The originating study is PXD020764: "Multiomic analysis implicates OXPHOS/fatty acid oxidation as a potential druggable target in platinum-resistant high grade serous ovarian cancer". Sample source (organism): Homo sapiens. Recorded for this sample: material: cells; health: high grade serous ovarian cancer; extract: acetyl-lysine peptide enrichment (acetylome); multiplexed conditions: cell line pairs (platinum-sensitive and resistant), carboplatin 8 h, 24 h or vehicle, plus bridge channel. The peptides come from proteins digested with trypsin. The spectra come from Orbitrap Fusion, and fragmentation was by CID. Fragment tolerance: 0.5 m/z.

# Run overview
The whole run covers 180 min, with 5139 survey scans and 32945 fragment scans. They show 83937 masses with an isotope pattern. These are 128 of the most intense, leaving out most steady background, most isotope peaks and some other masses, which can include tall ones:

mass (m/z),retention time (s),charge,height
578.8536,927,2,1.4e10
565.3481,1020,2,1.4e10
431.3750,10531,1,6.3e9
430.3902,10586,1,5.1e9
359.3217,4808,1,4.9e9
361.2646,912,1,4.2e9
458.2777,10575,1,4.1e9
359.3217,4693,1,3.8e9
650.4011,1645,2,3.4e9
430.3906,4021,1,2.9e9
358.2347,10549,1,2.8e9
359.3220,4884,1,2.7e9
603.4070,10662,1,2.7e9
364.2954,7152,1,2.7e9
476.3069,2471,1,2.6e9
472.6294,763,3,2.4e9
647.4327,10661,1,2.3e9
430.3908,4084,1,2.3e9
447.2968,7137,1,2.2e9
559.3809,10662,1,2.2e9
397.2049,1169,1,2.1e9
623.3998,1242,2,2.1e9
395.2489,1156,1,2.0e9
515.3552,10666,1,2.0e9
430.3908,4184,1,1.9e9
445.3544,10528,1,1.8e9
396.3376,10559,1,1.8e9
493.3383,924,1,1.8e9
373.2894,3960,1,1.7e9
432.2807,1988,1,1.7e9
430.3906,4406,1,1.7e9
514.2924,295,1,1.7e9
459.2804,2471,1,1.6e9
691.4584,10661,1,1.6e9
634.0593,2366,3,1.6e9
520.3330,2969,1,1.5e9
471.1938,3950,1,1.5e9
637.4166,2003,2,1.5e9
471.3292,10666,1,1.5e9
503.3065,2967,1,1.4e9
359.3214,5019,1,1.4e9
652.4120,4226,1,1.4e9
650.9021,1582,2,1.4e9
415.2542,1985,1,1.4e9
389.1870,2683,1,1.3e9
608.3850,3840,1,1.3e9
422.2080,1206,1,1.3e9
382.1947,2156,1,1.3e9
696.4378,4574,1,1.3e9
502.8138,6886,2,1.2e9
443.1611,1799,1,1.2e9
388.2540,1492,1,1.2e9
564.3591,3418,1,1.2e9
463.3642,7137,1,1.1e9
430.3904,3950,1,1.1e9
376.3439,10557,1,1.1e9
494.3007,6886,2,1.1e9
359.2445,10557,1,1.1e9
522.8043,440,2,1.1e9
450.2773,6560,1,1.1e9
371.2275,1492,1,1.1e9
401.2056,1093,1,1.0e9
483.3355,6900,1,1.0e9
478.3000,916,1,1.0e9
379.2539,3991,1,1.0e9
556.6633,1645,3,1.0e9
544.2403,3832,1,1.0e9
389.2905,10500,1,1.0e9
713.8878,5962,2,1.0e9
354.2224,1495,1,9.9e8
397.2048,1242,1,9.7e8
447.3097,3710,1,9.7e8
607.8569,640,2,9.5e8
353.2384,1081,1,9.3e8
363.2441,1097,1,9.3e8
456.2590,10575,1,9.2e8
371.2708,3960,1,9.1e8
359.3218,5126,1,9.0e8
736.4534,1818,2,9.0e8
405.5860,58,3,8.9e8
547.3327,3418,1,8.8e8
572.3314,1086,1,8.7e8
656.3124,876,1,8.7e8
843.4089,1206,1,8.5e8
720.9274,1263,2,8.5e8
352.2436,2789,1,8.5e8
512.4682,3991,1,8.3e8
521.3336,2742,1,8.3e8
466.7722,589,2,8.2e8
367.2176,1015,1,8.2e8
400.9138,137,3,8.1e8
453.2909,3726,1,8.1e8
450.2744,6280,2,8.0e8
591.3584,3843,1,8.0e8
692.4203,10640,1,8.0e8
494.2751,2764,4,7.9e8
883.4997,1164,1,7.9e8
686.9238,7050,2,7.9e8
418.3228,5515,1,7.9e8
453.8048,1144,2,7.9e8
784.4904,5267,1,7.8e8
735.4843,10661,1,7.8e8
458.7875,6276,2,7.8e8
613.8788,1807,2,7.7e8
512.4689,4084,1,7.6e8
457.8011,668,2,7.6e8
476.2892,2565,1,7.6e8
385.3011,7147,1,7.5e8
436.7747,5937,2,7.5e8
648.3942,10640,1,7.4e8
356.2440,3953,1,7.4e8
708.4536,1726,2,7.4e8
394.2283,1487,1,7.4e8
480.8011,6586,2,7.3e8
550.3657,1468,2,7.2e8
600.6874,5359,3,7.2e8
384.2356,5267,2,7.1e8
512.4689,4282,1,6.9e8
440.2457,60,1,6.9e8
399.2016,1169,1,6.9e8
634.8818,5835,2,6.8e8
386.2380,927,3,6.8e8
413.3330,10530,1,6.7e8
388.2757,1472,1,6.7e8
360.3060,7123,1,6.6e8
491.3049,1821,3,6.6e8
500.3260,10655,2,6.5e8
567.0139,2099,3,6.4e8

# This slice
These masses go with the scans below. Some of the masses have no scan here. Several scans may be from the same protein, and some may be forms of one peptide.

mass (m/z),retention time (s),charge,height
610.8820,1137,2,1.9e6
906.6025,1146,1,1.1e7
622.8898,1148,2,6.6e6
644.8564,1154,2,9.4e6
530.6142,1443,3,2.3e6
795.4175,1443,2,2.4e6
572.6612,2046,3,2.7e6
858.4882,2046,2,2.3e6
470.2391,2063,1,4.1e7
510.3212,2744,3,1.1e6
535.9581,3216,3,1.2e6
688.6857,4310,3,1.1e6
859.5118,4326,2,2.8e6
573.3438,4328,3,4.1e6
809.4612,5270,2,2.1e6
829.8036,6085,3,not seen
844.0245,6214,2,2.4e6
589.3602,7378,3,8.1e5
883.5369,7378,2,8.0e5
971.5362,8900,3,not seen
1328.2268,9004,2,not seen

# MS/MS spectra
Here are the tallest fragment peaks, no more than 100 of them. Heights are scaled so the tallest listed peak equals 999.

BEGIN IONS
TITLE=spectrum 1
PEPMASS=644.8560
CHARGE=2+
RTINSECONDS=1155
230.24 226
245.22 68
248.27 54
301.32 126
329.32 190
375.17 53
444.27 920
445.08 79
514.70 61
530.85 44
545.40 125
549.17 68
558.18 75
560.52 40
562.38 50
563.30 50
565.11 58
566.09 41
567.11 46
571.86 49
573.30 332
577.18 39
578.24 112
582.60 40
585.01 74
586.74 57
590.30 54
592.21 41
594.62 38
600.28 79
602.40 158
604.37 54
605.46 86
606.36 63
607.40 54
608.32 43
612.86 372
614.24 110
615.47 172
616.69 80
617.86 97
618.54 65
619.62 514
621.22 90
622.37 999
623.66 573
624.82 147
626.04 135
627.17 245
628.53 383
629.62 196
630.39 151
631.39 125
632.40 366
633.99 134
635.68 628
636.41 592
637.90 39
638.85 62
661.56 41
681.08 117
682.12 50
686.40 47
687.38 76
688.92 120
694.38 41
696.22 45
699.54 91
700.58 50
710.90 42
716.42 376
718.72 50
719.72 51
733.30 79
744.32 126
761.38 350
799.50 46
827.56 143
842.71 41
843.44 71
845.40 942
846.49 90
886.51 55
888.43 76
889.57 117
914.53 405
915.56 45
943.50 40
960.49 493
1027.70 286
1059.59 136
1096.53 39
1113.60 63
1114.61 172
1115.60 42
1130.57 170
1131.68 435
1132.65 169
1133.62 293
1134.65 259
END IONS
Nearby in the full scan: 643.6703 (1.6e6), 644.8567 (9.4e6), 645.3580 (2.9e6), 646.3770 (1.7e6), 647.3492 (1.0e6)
Peak annotations: 375.17 y3+ +ISR | 545.40 y4+ +K(ac) | 602.40 y5+ +G | 716.42 y6+ +N | 845.40 y7+ +E | 960.49 y8+ +D | 329.32 b1+ +(tmt)-V | 444.27 b2+ +D | 573.30 b3+ +E | 687.38 b4+ +N | 744.32 b5+ +G | 914.53 b6+ +K(ac) | 1027.70 b7+ +I | 1114.61 b8+ +S | 245.22 y2-NH3+ | 943.50 y8-NH3+ | 1096.53 b8-H2O+ | 301.32 a1+ | 886.51 a6+ | 635.68 prec-H2O++ | 445.08 b2+ isotope | 846.49 y7+ isotope | 915.56 b6+ isotope | 1115.60 b8+ isotope
Shortlist:
- (tmt)-VDENGK(ac)ISR (almost certain)
From: Ubiquitin-ribosomal protein eS31 fusion protein (RPS27A, P62979)

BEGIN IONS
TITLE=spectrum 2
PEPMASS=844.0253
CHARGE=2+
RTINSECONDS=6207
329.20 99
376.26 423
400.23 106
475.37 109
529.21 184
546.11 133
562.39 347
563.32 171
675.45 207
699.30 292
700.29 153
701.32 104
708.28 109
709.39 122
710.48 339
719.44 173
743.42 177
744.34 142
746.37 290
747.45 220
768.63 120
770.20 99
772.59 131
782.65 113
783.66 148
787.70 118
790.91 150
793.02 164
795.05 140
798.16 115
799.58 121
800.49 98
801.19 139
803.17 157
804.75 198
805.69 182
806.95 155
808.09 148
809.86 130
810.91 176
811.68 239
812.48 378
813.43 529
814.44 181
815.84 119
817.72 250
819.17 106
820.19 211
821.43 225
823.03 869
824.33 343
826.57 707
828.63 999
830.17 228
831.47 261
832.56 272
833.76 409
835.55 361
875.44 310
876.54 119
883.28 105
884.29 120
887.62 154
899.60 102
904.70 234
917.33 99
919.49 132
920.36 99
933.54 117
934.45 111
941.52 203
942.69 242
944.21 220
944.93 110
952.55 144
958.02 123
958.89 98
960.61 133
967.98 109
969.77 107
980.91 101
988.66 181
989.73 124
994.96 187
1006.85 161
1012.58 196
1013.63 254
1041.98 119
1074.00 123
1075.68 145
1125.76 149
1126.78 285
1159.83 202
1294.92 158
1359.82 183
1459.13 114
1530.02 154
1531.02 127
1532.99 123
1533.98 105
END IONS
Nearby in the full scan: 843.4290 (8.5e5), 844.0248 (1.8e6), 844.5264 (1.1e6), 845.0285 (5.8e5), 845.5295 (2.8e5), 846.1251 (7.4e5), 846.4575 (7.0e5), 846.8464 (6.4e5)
Peak annotations: 376.26 y1+ +K(tmt) | 475.37 y2+ +V | 562.39 y3+ +S | 675.45 y4+ +L | 746.37 y5+ +A | 875.44 y6+ +E | 988.66 y7+ +L | 329.20 b1+ +(tmt)-V | 400.23 b2+ +A | 529.21 b3+ +E | 699.30 b4+ +K(ac) | 812.48 b5+ +L | 941.52 b6+ +E | 1012.58 b7+ +A | 1125.76 b8+ +L | 563.32 y3+ isotope | 700.29 b4+ isotope | 876.54 y6+ isotope | 989.73 y7+ isotope
Shortlist:
- (tmt)-VAEK(ac)LEALSVK(tmt) (almost certain)
From: Ran-specific GTPase-activating protein (RANBP1, P43487)

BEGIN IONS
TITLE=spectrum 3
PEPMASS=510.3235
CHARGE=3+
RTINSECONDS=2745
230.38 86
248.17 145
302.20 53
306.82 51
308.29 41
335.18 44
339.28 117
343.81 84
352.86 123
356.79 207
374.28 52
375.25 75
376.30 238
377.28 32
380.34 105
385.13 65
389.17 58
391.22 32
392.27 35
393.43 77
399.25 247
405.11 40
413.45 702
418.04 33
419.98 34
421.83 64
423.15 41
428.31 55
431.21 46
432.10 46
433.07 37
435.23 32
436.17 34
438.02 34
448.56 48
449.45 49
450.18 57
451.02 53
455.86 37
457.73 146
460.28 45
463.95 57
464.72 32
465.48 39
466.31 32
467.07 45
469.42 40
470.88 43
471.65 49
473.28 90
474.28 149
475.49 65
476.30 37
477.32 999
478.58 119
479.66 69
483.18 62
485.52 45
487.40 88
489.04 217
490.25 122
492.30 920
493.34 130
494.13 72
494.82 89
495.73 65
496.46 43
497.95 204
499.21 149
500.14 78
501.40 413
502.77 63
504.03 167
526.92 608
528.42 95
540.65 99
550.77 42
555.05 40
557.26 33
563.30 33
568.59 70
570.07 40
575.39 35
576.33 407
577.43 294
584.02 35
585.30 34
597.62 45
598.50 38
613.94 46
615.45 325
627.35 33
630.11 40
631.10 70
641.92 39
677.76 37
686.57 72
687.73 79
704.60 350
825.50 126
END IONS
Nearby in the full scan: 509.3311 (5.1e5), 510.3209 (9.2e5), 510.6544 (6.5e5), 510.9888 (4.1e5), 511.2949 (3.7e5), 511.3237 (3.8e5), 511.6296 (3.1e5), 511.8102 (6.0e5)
Peak annotations: 376.30 y1+ +K(tmt) | 477.32 y2+ +T | 576.33 y3+ +V | 704.60 y4+ +Q | 352.86 y4++ | 457.73 y6++ +PL | 487.40 b2+ +(tmt)-SK(ac) | 615.45 b3+ +Q | 356.79 b4++ +P | 825.50 b5+ +L | 413.45 b5++ | 526.92 b7++ +QV | 343.81 y4-H2O++ | 377.28 y1+ isotope
Shortlist:
- (tmt)-SK(ac)QPLQVTK(tmt) (highly likely)
From: Microspherule protein 1 (MCRS1, Q96EZ8)

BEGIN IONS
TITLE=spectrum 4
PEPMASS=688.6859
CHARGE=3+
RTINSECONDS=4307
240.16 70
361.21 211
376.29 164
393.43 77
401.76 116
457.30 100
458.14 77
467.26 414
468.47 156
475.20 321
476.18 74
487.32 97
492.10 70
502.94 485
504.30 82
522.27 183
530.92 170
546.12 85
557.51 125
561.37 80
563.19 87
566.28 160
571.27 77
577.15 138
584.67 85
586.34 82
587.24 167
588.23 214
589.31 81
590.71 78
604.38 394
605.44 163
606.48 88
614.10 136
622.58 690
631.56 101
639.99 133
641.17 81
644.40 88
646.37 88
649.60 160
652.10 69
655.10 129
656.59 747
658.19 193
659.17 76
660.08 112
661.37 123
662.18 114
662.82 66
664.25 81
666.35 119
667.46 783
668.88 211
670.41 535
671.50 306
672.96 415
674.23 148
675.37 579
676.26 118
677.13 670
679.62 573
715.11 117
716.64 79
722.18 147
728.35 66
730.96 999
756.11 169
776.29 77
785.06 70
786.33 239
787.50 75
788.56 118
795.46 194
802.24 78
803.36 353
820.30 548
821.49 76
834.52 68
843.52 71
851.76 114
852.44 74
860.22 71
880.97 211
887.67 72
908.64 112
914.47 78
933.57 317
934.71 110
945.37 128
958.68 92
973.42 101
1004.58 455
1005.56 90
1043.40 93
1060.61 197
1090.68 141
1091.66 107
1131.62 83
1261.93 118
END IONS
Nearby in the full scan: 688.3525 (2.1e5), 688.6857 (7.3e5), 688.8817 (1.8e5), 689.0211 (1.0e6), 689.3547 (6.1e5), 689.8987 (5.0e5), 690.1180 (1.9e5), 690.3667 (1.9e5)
Peak annotations: 475.20 y4+ | 604.38 y5+ +E | 675.37 y6+ +A | 803.36 y7+ +Q | 973.42 y8+ +K(ac) | 1060.61 y9+ +S | 530.92 y9++ | 1131.62 y10+ +A | 566.28 y10++ | 933.57 b6+ | 1004.58 b7+ +A | 502.94 b7++ | 631.56 b9++ +SK(ac) | 795.46 b12++ +QAE | 880.97 b14++ +NG | 587.24 y5-NH3+ | 361.21 y3+ or b1+ | 487.32 y8++ or y13+++ | 622.58 b9-H2O++ or y11++ | 476.18 y4+ isotope | 676.26 y6+ isotope | 934.71 b6+ isotope | 1005.56 b7+ isotope
Shortlist:
- (tmt)-MMLSQIASK(ac)QAENGER (almost certain)
From: Zinc finger protein 740 (ZNF740, Q8NDX6)

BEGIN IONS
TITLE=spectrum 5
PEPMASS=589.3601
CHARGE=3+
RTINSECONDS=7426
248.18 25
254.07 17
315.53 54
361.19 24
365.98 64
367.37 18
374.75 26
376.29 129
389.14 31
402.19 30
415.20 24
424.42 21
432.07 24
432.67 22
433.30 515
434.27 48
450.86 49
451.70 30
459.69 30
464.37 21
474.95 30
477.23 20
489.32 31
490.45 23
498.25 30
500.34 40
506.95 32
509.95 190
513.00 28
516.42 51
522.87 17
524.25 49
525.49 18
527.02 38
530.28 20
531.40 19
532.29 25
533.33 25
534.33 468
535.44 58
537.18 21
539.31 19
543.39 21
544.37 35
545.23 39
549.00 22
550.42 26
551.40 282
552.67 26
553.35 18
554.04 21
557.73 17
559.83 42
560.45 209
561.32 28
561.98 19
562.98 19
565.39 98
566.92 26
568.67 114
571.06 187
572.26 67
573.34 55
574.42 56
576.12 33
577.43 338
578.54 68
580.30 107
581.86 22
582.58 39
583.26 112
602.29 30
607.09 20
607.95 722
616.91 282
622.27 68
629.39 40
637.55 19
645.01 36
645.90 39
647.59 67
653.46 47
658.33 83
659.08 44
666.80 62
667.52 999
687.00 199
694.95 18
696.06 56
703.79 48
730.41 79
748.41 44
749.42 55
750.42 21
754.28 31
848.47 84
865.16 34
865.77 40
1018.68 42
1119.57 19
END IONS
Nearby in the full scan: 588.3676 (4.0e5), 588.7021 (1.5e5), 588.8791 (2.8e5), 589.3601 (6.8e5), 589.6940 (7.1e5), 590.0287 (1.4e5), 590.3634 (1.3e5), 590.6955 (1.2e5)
Peak annotations: 376.29 y1+ +K(tmt) | 433.30 y2+ +G | 534.33 y3+ +T | 748.41 y5+ +TL | 374.75 y5++ | 361.19 b1+ +(tmt)-M | 489.32 b2+ +Q | 602.29 b3+ +I | 749.42 b4+ +F | 848.47 b5+ +V | 1018.68 b6+ +K(ac) | 509.95 b6++ | 560.45 b7++ +T | 616.91 b8++ +L | 667.52 b9++ +T | 629.39 y4-H2O+ | 551.40 b7-H2O++ | 607.95 b8-H2O++ | 658.33 b9-H2O++ | 687.00 b10-H2O++ | 434.27 y2+ isotope | 535.44 y3+ isotope | 750.42 b4+ isotope
Shortlist:
- (tmt)-MQIFVK(ac)TLTGK(tmt) (almost certain)
From: Ubiquitin-ribosomal protein eS31 fusion protein (RPS27A, P62979) (or a close relative)

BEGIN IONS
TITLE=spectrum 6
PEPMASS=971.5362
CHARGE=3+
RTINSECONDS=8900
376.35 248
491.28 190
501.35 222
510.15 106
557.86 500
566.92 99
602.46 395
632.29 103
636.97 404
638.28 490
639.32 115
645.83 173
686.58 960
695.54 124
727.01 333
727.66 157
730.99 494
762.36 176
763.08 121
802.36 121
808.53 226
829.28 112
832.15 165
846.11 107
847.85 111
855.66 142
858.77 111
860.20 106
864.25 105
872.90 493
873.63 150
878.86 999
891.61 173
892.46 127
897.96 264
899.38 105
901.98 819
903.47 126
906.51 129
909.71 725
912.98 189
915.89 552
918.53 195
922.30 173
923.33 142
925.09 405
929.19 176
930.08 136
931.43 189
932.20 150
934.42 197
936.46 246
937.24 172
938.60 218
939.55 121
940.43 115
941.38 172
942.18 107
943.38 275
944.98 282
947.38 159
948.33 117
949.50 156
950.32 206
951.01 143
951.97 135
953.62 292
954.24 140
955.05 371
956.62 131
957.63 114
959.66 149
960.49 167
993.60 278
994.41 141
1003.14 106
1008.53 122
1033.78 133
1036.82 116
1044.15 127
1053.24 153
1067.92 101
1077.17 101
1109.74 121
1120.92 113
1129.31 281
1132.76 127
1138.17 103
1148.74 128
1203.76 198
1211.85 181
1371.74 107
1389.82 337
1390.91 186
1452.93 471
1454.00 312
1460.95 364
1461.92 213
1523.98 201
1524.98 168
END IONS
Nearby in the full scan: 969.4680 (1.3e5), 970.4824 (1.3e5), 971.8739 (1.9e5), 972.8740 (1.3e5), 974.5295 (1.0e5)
Peak annotations: 376.35 y1+ +K(tmt) | 491.28 y2+ +D | 638.28 y3+ +F | 808.53 y4+ +K(ac) | 909.71 y5+ +T | 1008.53 y6+ +V | 1109.74 y7+ +T | 1452.93 y10+ +PVF | 727.01 y10++ | 1523.98 y11+ +A | 855.66 y13++ +SV | 1033.78 y17++ | 918.53 b7+ | 1132.76 b9+ +TL | 1203.76 b10+ +A | 645.83 b11++ +S | 1389.82 b12+ +V | 695.54 b12++ | 1460.95 b13+ +A | 730.99 b13++ | 829.28 b15++ +PV | 1053.24 b19++ | 1138.17 b20++ +K(ac) | 1211.85 b21++ +F | 636.97 b11-H2O++ | 686.58 b12-H2O++ | 632.29 b4+ or y15+++ | 639.32 y3+ isotope | 1390.91 b12+ isotope | 1454.00 y10+ isotope | 1461.92 b13+ isotope | 1524.98 y11+ isotope
Shortlist:
- (tmt)-TSDVSQATLASVAPVFTVTK(ac)FDK(tmt) (almost certain)
From: Magnesium transporter MRS2 homolog, mitochondrial (MRS2, Q9HD23)

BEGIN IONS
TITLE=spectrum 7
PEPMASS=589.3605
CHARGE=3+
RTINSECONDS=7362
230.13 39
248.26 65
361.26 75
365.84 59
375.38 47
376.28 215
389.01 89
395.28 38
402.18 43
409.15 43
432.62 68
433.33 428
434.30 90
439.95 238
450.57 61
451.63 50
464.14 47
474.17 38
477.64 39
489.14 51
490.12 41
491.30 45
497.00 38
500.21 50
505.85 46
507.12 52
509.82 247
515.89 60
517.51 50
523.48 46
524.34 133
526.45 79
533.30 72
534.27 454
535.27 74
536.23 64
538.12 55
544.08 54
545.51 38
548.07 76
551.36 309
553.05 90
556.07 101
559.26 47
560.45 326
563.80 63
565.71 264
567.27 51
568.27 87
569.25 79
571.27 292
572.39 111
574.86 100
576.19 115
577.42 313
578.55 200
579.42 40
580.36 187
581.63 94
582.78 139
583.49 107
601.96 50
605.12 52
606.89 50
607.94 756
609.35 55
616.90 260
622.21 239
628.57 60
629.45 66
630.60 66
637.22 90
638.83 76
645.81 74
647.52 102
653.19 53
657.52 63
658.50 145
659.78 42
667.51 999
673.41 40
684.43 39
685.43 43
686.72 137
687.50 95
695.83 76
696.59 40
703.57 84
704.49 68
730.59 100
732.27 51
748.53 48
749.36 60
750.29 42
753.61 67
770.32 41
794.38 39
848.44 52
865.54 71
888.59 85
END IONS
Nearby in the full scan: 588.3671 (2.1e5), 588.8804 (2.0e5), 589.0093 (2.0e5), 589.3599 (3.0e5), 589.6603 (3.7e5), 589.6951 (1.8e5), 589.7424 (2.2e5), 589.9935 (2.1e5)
The same precursor as scan 5. Recurring here: that scan's b5+, b7++, b8++, b9++, y1+, y2+, y3+ and y5+.
Peak annotations: 376.28 y1+ +K(tmt) | 433.33 y2+ +G | 534.27 y3+ +T | 647.52 y4+ +L | 748.53 y5+ +T | 582.78 y8++ +FVK(ac) | 703.57 y10++ +QI | 361.26 b1+ +(tmt)-M | 749.36 b4+ +QIF | 848.44 b5+ +V | 560.45 b7++ +K(ac)T | 616.90 b8++ +L | 667.51 b9++ +T | 551.36 b7-H2O++ | 607.94 b8-H2O++ | 658.50 b9-H2O++ | 509.82 b6++ or y7++ | 434.30 y2+ isotope | 535.27 y3+ isotope
Shortlist:
- (tmt)-MQIFVK(ac)TLTGK(tmt) (almost certain)
From: Ubiquitin-ribosomal protein eS31 fusion protein (RPS27A, P62979) (or a close relative)

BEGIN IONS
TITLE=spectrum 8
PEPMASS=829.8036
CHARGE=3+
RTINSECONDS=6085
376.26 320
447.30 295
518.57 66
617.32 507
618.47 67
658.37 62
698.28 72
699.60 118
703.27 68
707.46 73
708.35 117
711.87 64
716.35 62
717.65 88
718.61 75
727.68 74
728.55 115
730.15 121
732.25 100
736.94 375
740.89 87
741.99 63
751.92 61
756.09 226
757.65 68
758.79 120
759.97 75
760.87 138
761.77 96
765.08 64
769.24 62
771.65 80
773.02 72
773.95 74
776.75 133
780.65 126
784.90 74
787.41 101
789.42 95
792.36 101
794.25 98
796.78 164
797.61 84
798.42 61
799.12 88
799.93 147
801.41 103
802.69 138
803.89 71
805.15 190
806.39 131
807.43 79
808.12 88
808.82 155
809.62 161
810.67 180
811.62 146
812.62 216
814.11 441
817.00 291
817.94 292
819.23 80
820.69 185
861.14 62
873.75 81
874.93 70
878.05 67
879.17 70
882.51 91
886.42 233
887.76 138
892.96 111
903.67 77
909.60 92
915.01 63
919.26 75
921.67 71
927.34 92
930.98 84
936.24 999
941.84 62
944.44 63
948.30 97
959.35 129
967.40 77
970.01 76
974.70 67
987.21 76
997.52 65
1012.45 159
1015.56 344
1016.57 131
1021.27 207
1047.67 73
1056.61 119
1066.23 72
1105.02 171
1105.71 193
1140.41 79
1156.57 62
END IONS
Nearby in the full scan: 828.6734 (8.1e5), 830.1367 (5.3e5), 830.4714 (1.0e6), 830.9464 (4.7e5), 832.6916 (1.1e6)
Peak annotations: 376.26 y1+ +K(tmt) | 447.30 y2+ +A | 617.32 y3+ +K(ac) | 736.94 y11++ | 801.41 y12++ +E | 658.37 b4+ | 787.41 b5+ +E | 1015.56 b7+ +VE | 708.35 b11++ | 936.24 b15++ | 1021.27 b16++ +K(ac) | 1056.61 b17++ +A | 997.52 b7-H2O+ | 756.09 b12-H2O++ | 886.42 b6+ or b14++ | 618.47 y3+ isotope | 1016.57 b7+ isotope
Shortlist:
- (tmt)-TITLEVEPSDTIENVK(ac)AK(tmt) (almost certain)
From: Ubiquitin-ribosomal protein eS31 fusion protein (RPS27A, P62979) (or a close relative)

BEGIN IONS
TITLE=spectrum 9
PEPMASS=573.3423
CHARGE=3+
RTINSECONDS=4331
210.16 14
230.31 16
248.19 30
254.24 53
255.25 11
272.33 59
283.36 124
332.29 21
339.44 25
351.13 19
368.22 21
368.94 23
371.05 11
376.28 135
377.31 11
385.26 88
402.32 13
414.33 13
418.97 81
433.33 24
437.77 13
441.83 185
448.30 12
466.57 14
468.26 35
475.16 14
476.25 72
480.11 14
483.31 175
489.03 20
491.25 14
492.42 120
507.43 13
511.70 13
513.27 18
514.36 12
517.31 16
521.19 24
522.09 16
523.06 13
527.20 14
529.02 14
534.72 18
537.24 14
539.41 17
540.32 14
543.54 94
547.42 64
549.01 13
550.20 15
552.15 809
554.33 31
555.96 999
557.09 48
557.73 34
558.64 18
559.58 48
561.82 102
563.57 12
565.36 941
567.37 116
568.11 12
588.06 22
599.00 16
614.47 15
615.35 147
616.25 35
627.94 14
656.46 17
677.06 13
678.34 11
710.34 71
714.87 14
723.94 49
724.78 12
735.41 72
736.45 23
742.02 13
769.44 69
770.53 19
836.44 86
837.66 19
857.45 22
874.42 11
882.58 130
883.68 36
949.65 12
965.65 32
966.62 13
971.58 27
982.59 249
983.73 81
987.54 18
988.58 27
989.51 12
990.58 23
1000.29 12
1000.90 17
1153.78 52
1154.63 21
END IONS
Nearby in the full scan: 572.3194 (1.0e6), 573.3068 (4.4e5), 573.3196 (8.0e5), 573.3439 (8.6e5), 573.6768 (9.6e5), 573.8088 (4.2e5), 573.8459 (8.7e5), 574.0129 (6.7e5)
Peak annotations: 272.33 y2+ +PR | 468.26 y4+ +PV | 565.36 y5+ +P | 283.36 y5++ | 735.41 y6+ +K(ac) | 368.22 y6++ | 836.44 y7+ +T | 418.97 y7++ | 552.15 y10++ +PGL | 615.35 b4+ | 769.44 b6+ +PG | 385.26 b6++ | 882.58 b7+ +L | 441.83 b7++ | 492.42 b8++ +T | 1153.78 b9+ +K(ac) | 723.94 b12++ +PPV | 254.24 y2-H2O+ | 547.42 y5-H2O+ | 988.58 y9-H2O+ | 543.54 y10-H2O++ | 965.65 b8-H2O+ | 483.31 b3-H2O+ or b8-H2O++ | 567.37 prec-H2O+++ | 616.25 b4+ isotope | 736.45 y6+ isotope | 770.53 b6+ isotope | 883.68 b7+ isotope | 966.62 b8-H2O+ isotope | 989.51 y9-H2O+ isotope | 1154.63 b9+ isotope
Shortlist:
- (tmt)-GTLNPGLTK(ac)PPVPR (almost certain)
From: Mastermind-like protein 1 (MAML1, Q92585)

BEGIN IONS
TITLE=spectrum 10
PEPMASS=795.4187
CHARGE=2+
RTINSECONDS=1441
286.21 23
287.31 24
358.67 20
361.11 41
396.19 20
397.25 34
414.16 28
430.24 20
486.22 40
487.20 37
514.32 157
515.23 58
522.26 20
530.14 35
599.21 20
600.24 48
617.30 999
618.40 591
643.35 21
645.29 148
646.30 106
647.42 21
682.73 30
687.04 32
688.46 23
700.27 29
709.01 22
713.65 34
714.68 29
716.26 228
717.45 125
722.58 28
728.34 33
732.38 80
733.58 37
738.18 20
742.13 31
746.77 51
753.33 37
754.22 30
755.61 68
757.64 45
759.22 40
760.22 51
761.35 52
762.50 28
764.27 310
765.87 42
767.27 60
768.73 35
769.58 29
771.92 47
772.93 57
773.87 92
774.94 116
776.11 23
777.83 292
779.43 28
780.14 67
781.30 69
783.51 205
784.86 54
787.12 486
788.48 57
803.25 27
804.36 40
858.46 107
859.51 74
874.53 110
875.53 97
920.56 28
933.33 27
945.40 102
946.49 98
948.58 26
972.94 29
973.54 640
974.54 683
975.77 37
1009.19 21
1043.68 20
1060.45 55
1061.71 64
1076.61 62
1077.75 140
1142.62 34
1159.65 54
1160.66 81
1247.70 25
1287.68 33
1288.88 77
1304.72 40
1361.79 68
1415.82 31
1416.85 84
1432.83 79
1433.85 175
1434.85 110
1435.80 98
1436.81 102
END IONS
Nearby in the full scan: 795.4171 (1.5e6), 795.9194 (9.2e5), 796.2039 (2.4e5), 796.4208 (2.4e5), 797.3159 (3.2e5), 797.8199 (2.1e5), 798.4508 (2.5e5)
Peak annotations: 617.30 y5+ | 732.38 y6+ +D | 874.53 y8+ +AA | 945.40 y9+ +A | 287.31 b1+ +(tmt)-G | 514.32 b3+ +GK(ac) | 645.29 b4+ +M | 716.26 b5+ +A | 858.46 b7+ +AA | 973.54 b8+ +D | 1060.45 b9+ +S | 1159.65 b10+ +V | 1287.68 b11+ +Q | 1415.82 b12+ +Q | 286.21 y2-NH3+ | 414.16 y3-NH3+ | 599.21 y5-H2O+ | 600.24 y5-NH3+ | 1142.62 b10-NH3+ | 486.22 a3+ | 688.46 a5+ | 515.23 b3+ isotope | 717.45 b5+ isotope | 859.51 b7+ isotope
Shortlist:
- (tmt)-GGK(ac)MAAADSVQQR (almost certain)
From: Serine/arginine repetitive matrix protein 1 (SRRM1, Q8IYB3)

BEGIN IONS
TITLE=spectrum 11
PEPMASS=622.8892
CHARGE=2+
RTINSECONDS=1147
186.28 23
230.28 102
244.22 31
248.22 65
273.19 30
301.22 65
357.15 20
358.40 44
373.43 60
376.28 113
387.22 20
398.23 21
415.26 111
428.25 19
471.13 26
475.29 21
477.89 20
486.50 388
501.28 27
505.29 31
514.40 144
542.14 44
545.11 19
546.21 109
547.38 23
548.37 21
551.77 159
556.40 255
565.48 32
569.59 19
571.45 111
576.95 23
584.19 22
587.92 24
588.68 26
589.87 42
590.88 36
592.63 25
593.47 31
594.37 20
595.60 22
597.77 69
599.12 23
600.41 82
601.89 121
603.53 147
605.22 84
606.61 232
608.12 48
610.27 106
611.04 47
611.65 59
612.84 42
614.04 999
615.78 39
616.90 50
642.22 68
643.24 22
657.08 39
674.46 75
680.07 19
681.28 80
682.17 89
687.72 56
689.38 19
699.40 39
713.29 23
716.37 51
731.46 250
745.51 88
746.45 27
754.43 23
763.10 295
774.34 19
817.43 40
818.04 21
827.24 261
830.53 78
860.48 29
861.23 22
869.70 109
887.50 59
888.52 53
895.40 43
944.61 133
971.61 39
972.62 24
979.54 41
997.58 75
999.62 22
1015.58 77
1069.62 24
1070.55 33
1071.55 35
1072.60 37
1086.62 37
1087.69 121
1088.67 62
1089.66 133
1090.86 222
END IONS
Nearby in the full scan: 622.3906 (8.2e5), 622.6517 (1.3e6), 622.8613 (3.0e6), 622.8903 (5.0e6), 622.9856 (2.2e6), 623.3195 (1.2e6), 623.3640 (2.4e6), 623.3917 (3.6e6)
Peak annotations: 376.28 y1+ +K(tmt) | 603.53 y3+ +GK(ac) | 674.46 y4+ +A | 731.46 y5+ +G | 830.53 y6+ +V | 944.61 y7+ +N | 301.22 b1+ +(tmt)-A | 415.26 b2+ +N | 514.40 b3+ +V | 571.45 b4+ +G | 699.40 b6+ +AG | 398.23 b2-NH3+ | 273.19 a1+ | 486.50 a3+ | 614.04 prec-H2O++
Shortlist:
- (tmt)-ANVGAGK(ac)K(tmt) (almost certain)
From: Small ribosomal subunit protein eS24 (RPS24, P62847)

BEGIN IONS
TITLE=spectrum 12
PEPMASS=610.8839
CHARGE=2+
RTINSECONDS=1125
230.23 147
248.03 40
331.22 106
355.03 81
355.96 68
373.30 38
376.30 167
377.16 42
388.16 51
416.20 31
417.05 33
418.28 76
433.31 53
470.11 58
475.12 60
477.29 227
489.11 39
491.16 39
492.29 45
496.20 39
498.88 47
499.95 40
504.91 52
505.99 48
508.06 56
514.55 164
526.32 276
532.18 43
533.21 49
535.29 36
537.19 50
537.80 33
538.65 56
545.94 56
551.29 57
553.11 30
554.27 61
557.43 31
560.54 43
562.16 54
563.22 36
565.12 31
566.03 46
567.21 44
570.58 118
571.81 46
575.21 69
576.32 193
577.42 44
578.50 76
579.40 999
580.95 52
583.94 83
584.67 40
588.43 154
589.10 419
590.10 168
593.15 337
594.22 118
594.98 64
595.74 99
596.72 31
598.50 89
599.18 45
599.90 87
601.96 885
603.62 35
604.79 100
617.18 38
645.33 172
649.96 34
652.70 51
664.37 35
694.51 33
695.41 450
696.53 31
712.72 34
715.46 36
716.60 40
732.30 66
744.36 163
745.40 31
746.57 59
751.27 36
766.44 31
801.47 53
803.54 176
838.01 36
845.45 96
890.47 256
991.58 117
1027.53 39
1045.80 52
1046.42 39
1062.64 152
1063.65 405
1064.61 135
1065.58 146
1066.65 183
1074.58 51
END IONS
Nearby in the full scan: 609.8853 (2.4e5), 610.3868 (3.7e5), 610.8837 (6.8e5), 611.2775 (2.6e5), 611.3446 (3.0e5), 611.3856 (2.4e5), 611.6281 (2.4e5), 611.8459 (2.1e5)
Peak annotations: 376.30 y1+ +K(tmt) | 477.29 y2+ +T | 576.32 y3+ +V | 803.54 y5+ +GK(ac) | 890.47 y6+ +S | 331.22 b1+ +(tmt)-T | 418.28 b2+ +S | 645.33 b4+ +GK(ac) | 744.36 b5+ +V | 845.45 b6+ +T | 601.96 prec-H2O++ | 377.16 y1+ isotope | 577.42 y3+ isotope | 745.40 b5+ isotope
Shortlist:
- (tmt)-TSGK(ac)VTK(tmt) (almost certain)
From: Serine/arginine repetitive matrix protein 1 (SRRM1, Q8IYB3)

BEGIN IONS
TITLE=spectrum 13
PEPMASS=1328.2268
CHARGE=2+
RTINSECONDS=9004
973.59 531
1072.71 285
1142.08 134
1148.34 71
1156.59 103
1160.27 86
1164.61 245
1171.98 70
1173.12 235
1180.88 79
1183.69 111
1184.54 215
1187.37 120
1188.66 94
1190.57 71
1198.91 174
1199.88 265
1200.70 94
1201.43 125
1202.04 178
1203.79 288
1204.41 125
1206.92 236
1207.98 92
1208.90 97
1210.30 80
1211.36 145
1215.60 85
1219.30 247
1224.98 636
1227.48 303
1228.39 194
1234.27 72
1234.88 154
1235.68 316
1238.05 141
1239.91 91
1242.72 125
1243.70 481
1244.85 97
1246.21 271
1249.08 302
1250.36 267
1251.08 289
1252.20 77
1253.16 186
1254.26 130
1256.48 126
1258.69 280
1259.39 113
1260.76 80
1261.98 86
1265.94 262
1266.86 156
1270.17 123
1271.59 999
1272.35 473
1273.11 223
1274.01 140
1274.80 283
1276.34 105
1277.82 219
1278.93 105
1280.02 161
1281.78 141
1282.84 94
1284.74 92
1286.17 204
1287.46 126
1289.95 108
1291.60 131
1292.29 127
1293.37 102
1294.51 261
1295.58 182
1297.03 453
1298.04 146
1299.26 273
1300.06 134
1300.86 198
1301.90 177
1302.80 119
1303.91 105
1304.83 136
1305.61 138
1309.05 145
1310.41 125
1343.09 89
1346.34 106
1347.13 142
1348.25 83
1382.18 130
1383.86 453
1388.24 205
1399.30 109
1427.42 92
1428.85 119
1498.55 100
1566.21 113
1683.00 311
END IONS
Peak annotations: 973.59 y7+ | 1072.71 y8+ +V | 1428.85 y12+ | 1271.59 y23++ | 1156.59 b11+ | 1227.48 b12+ +A | 1284.74 b13+ +G | 1383.86 b14+ +V | 1683.00 b17+ +SLV | 1228.39 b12+ isotope
Shortlist:
- (ac)-AQASLLAC(cam)EGLAGVSLVPTAASK(ac)K(tmt) (highly likely)
From: Zinc finger protein 740 (ZNF740, Q8NDX6)

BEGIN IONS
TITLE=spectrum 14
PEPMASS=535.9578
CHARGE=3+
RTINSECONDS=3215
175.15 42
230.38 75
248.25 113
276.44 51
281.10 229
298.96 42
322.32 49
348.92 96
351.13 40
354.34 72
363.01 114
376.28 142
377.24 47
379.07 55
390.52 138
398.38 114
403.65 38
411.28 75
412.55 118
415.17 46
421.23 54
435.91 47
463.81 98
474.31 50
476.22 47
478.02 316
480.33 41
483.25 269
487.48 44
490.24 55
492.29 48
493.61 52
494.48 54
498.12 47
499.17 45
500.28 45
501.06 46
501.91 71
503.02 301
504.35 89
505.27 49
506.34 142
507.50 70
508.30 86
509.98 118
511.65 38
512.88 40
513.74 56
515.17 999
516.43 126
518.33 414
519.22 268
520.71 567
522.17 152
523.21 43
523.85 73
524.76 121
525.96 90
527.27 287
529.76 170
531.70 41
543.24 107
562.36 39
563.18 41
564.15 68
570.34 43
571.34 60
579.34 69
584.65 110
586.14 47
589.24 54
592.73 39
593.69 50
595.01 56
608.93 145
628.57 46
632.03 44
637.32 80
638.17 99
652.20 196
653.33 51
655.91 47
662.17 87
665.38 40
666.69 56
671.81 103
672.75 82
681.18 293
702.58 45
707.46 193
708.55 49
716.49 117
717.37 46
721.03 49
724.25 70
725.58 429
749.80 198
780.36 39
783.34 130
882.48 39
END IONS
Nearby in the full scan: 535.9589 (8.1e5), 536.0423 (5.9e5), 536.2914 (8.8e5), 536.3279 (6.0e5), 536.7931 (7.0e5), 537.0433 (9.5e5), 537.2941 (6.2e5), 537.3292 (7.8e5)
Peak annotations: 175.15 y1+ +R | 652.20 y6+ | 783.34 y7+ +M | 882.48 y8+ +V | 483.25 b2+ +(tmt)-RP | 363.01 b4++ +IQ | 412.55 b5++ +V | 478.02 b6++ +M | 543.24 b7++ +M | 608.93 b8++ +M | 681.18 b10++ +GS | 716.49 b11++ +A | 671.81 b10-H2O++ | 707.46 b11-H2O++ or b4-NH3+ | 653.33 y6+ isotope
Shortlist:
- (tmt)-RPIQVMMMGSAR (almost certain)
From: Cyclin-dependent kinase inhibitor 2A (CDKN2A, P42771)

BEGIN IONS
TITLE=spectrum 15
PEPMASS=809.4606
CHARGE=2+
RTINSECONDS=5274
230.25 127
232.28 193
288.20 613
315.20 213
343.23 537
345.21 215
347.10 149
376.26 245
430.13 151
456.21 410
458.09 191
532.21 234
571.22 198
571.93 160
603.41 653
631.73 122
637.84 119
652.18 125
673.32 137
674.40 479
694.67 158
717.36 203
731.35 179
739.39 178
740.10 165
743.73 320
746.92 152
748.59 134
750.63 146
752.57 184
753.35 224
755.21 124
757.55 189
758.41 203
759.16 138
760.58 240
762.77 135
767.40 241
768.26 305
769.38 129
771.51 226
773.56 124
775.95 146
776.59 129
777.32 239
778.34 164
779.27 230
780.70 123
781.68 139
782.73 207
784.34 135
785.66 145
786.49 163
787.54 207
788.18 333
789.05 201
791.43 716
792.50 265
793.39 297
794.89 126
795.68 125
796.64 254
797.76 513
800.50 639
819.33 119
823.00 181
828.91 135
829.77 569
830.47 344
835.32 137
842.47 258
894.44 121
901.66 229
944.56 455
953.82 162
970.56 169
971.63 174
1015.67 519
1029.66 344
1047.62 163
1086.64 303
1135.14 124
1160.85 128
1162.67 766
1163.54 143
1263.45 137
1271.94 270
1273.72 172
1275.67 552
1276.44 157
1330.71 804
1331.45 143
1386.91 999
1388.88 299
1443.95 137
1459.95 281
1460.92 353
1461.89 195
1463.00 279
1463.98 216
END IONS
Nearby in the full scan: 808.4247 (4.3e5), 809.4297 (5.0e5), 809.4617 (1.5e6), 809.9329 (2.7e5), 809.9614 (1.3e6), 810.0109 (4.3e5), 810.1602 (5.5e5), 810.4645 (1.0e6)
Peak annotations: 232.28 y2+ +GR | 347.10 y3+ +D | 717.36 y6+ +QLE | 944.56 y8+ +GK(ac) | 1015.67 y9+ +A | 1162.67 y10+ +F | 1275.67 y11+ +I | 343.23 b1+ +(tmt)-L | 456.21 b2+ +I | 603.41 b3+ +F | 674.40 b4+ +A | 731.35 b5+ +G | 901.66 b6+ +K(ac) | 1029.66 b7+ +Q | 1271.94 b9+ +LE | 1386.91 b10+ +D | 1443.95 b11+ +G | 315.20 a1+ | 800.50 prec-H2O++ | 1163.54 y10+ isotope
Shortlist:
- (tmt)-LIFAGK(ac)QLEDGR (almost certain)
From: Ubiquitin-ribosomal protein eS31 fusion protein (RPS27A, P62979) (or a close relative)

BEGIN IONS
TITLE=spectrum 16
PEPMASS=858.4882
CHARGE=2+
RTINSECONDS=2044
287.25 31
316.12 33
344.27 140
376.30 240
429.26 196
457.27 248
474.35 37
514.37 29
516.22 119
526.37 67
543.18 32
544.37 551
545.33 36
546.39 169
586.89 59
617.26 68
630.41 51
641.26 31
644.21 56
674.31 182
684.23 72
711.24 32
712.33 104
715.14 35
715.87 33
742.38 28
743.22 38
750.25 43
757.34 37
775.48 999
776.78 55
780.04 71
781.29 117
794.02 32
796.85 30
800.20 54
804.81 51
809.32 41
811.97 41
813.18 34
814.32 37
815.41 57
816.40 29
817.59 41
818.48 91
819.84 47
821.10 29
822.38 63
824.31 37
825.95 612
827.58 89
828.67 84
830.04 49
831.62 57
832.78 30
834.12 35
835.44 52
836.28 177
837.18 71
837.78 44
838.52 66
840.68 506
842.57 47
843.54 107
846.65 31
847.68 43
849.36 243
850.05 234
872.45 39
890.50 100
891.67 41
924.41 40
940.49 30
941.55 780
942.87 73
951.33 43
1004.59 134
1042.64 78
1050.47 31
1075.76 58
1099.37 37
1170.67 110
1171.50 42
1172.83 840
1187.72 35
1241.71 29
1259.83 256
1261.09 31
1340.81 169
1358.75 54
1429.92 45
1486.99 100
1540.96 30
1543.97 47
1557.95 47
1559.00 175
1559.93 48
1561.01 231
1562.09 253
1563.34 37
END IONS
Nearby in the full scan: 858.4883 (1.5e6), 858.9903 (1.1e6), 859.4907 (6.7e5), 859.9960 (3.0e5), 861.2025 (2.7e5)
Peak annotations: 376.30 y1+ +K(tmt) | 546.39 y2+ +K(ac) | 674.31 y4+ +GA | 775.48 y5+ +T | 890.50 y6+ +D | 1004.59 y7+ +N | 1075.76 y8+ +A | 1172.83 y9+ +P | 586.89 y9++ | 1259.83 y10+ +S | 630.41 y10++ | 1429.92 y12+ +GL | 287.25 b1+ +(tmt)-G | 344.27 b2+ +G | 457.27 b3+ +L | 544.37 b4+ +S | 712.33 b6+ +PA | 941.55 b8+ +ND | 1042.64 b9+ +T | 1170.67 b11+ +GA | 1340.81 b12+ +K(ac) | 872.45 y6-H2O+ | 1241.71 y10-H2O+ | 526.37 b4-H2O+ | 924.41 b8-NH3+ | 429.26 a3+ | 849.36 prec-H2O++ | 545.33 b4+ isotope | 891.67 y6+ isotope | 1171.50 b11+ isotope
Shortlist:
- (tmt)-GGLSPANDTGAK(ac)K(tmt) (almost certain)
From: Glycylpeptide N-tetradecanoyltransferase 1 (NMT1, P30419)

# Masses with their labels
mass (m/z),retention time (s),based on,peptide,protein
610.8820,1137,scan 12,(tmt)-TSGK(ac)VTK(tmt),SRRM1
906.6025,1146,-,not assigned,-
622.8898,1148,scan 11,(tmt)-ANVGAGK(ac)K(tmt),RPS24
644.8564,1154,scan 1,(tmt)-VDENGK(ac)ISR,RPS27A
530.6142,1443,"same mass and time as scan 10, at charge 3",(tmt)-GGK(ac)MAAADSVQQR,SRRM1
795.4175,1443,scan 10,(tmt)-GGK(ac)MAAADSVQQR,SRRM1
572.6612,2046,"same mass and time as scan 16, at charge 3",(tmt)-GGLSPANDTGAK(ac)K(tmt),NMT1
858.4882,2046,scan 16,(tmt)-GGLSPANDTGAK(ac)K(tmt),NMT1
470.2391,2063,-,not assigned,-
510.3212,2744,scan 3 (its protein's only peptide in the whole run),(tmt)-SK(ac)QPLQVTK(tmt),MCRS1 (rests on one peptide)
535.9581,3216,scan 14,(tmt)-RPIQVMMMGSAR,CDKN2A
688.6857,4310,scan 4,(tmt)-MMLSQIASK(ac)QAENGER,ZNF740
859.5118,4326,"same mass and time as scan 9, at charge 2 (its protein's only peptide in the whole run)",(tmt)-GTLNPGLTK(ac)PPVPR,MAML1 (rests on one peptide)
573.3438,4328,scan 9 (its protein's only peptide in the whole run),(tmt)-GTLNPGLTK(ac)PPVPR,MAML1 (rests on one peptide)
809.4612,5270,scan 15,(tmt)-LIFAGK(ac)QLEDGR,RPS27A (or a close relative)
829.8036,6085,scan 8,(tmt)-TITLEVEPSDTIENVK(ac)AK(tmt),RPS27A (or a close relative)
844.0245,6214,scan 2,(tmt)-VAEK(ac)LEALSVK(tmt),RANBP1
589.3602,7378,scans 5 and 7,(tmt)-MQIFVK(ac)TLTGK(tmt),RPS27A (or a close relative)
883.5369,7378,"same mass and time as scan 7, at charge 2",(tmt)-MQIFVK(ac)TLTGK(tmt),RPS27A (or a close relative)
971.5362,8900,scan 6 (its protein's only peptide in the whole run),(tmt)-TSDVSQATLASVAPVFTVTK(ac)FDK(tmt),MRS2 (rests on one peptide)
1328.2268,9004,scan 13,(ac)-AQASLLAC(cam)EGLAGVSLVPTAASK(ac)K(tmt),ZNF740

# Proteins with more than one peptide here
- Scans 1, 5, 7, 8 and 15: 4 peptides of Ubiquitin-ribosomal protein eS31 fusion protein (RPS27A, P62979). These scans cover residues 1-29, 43-54 and 108-116 of its 156 residues. 3 of the peptides could also come from a close relative.
- Scans 4 and 13: 2 peptides of Zinc finger protein 740 (ZNF740, Q8NDX6). These scans cover residues 2-41 of its 193 residues.
- Scans 10 and 12: 2 peptides of Serine/arginine repetitive matrix protein 1 (SRRM1, Q8IYB3). These scans cover residues 435-441 and 470-482 of its 904 residues.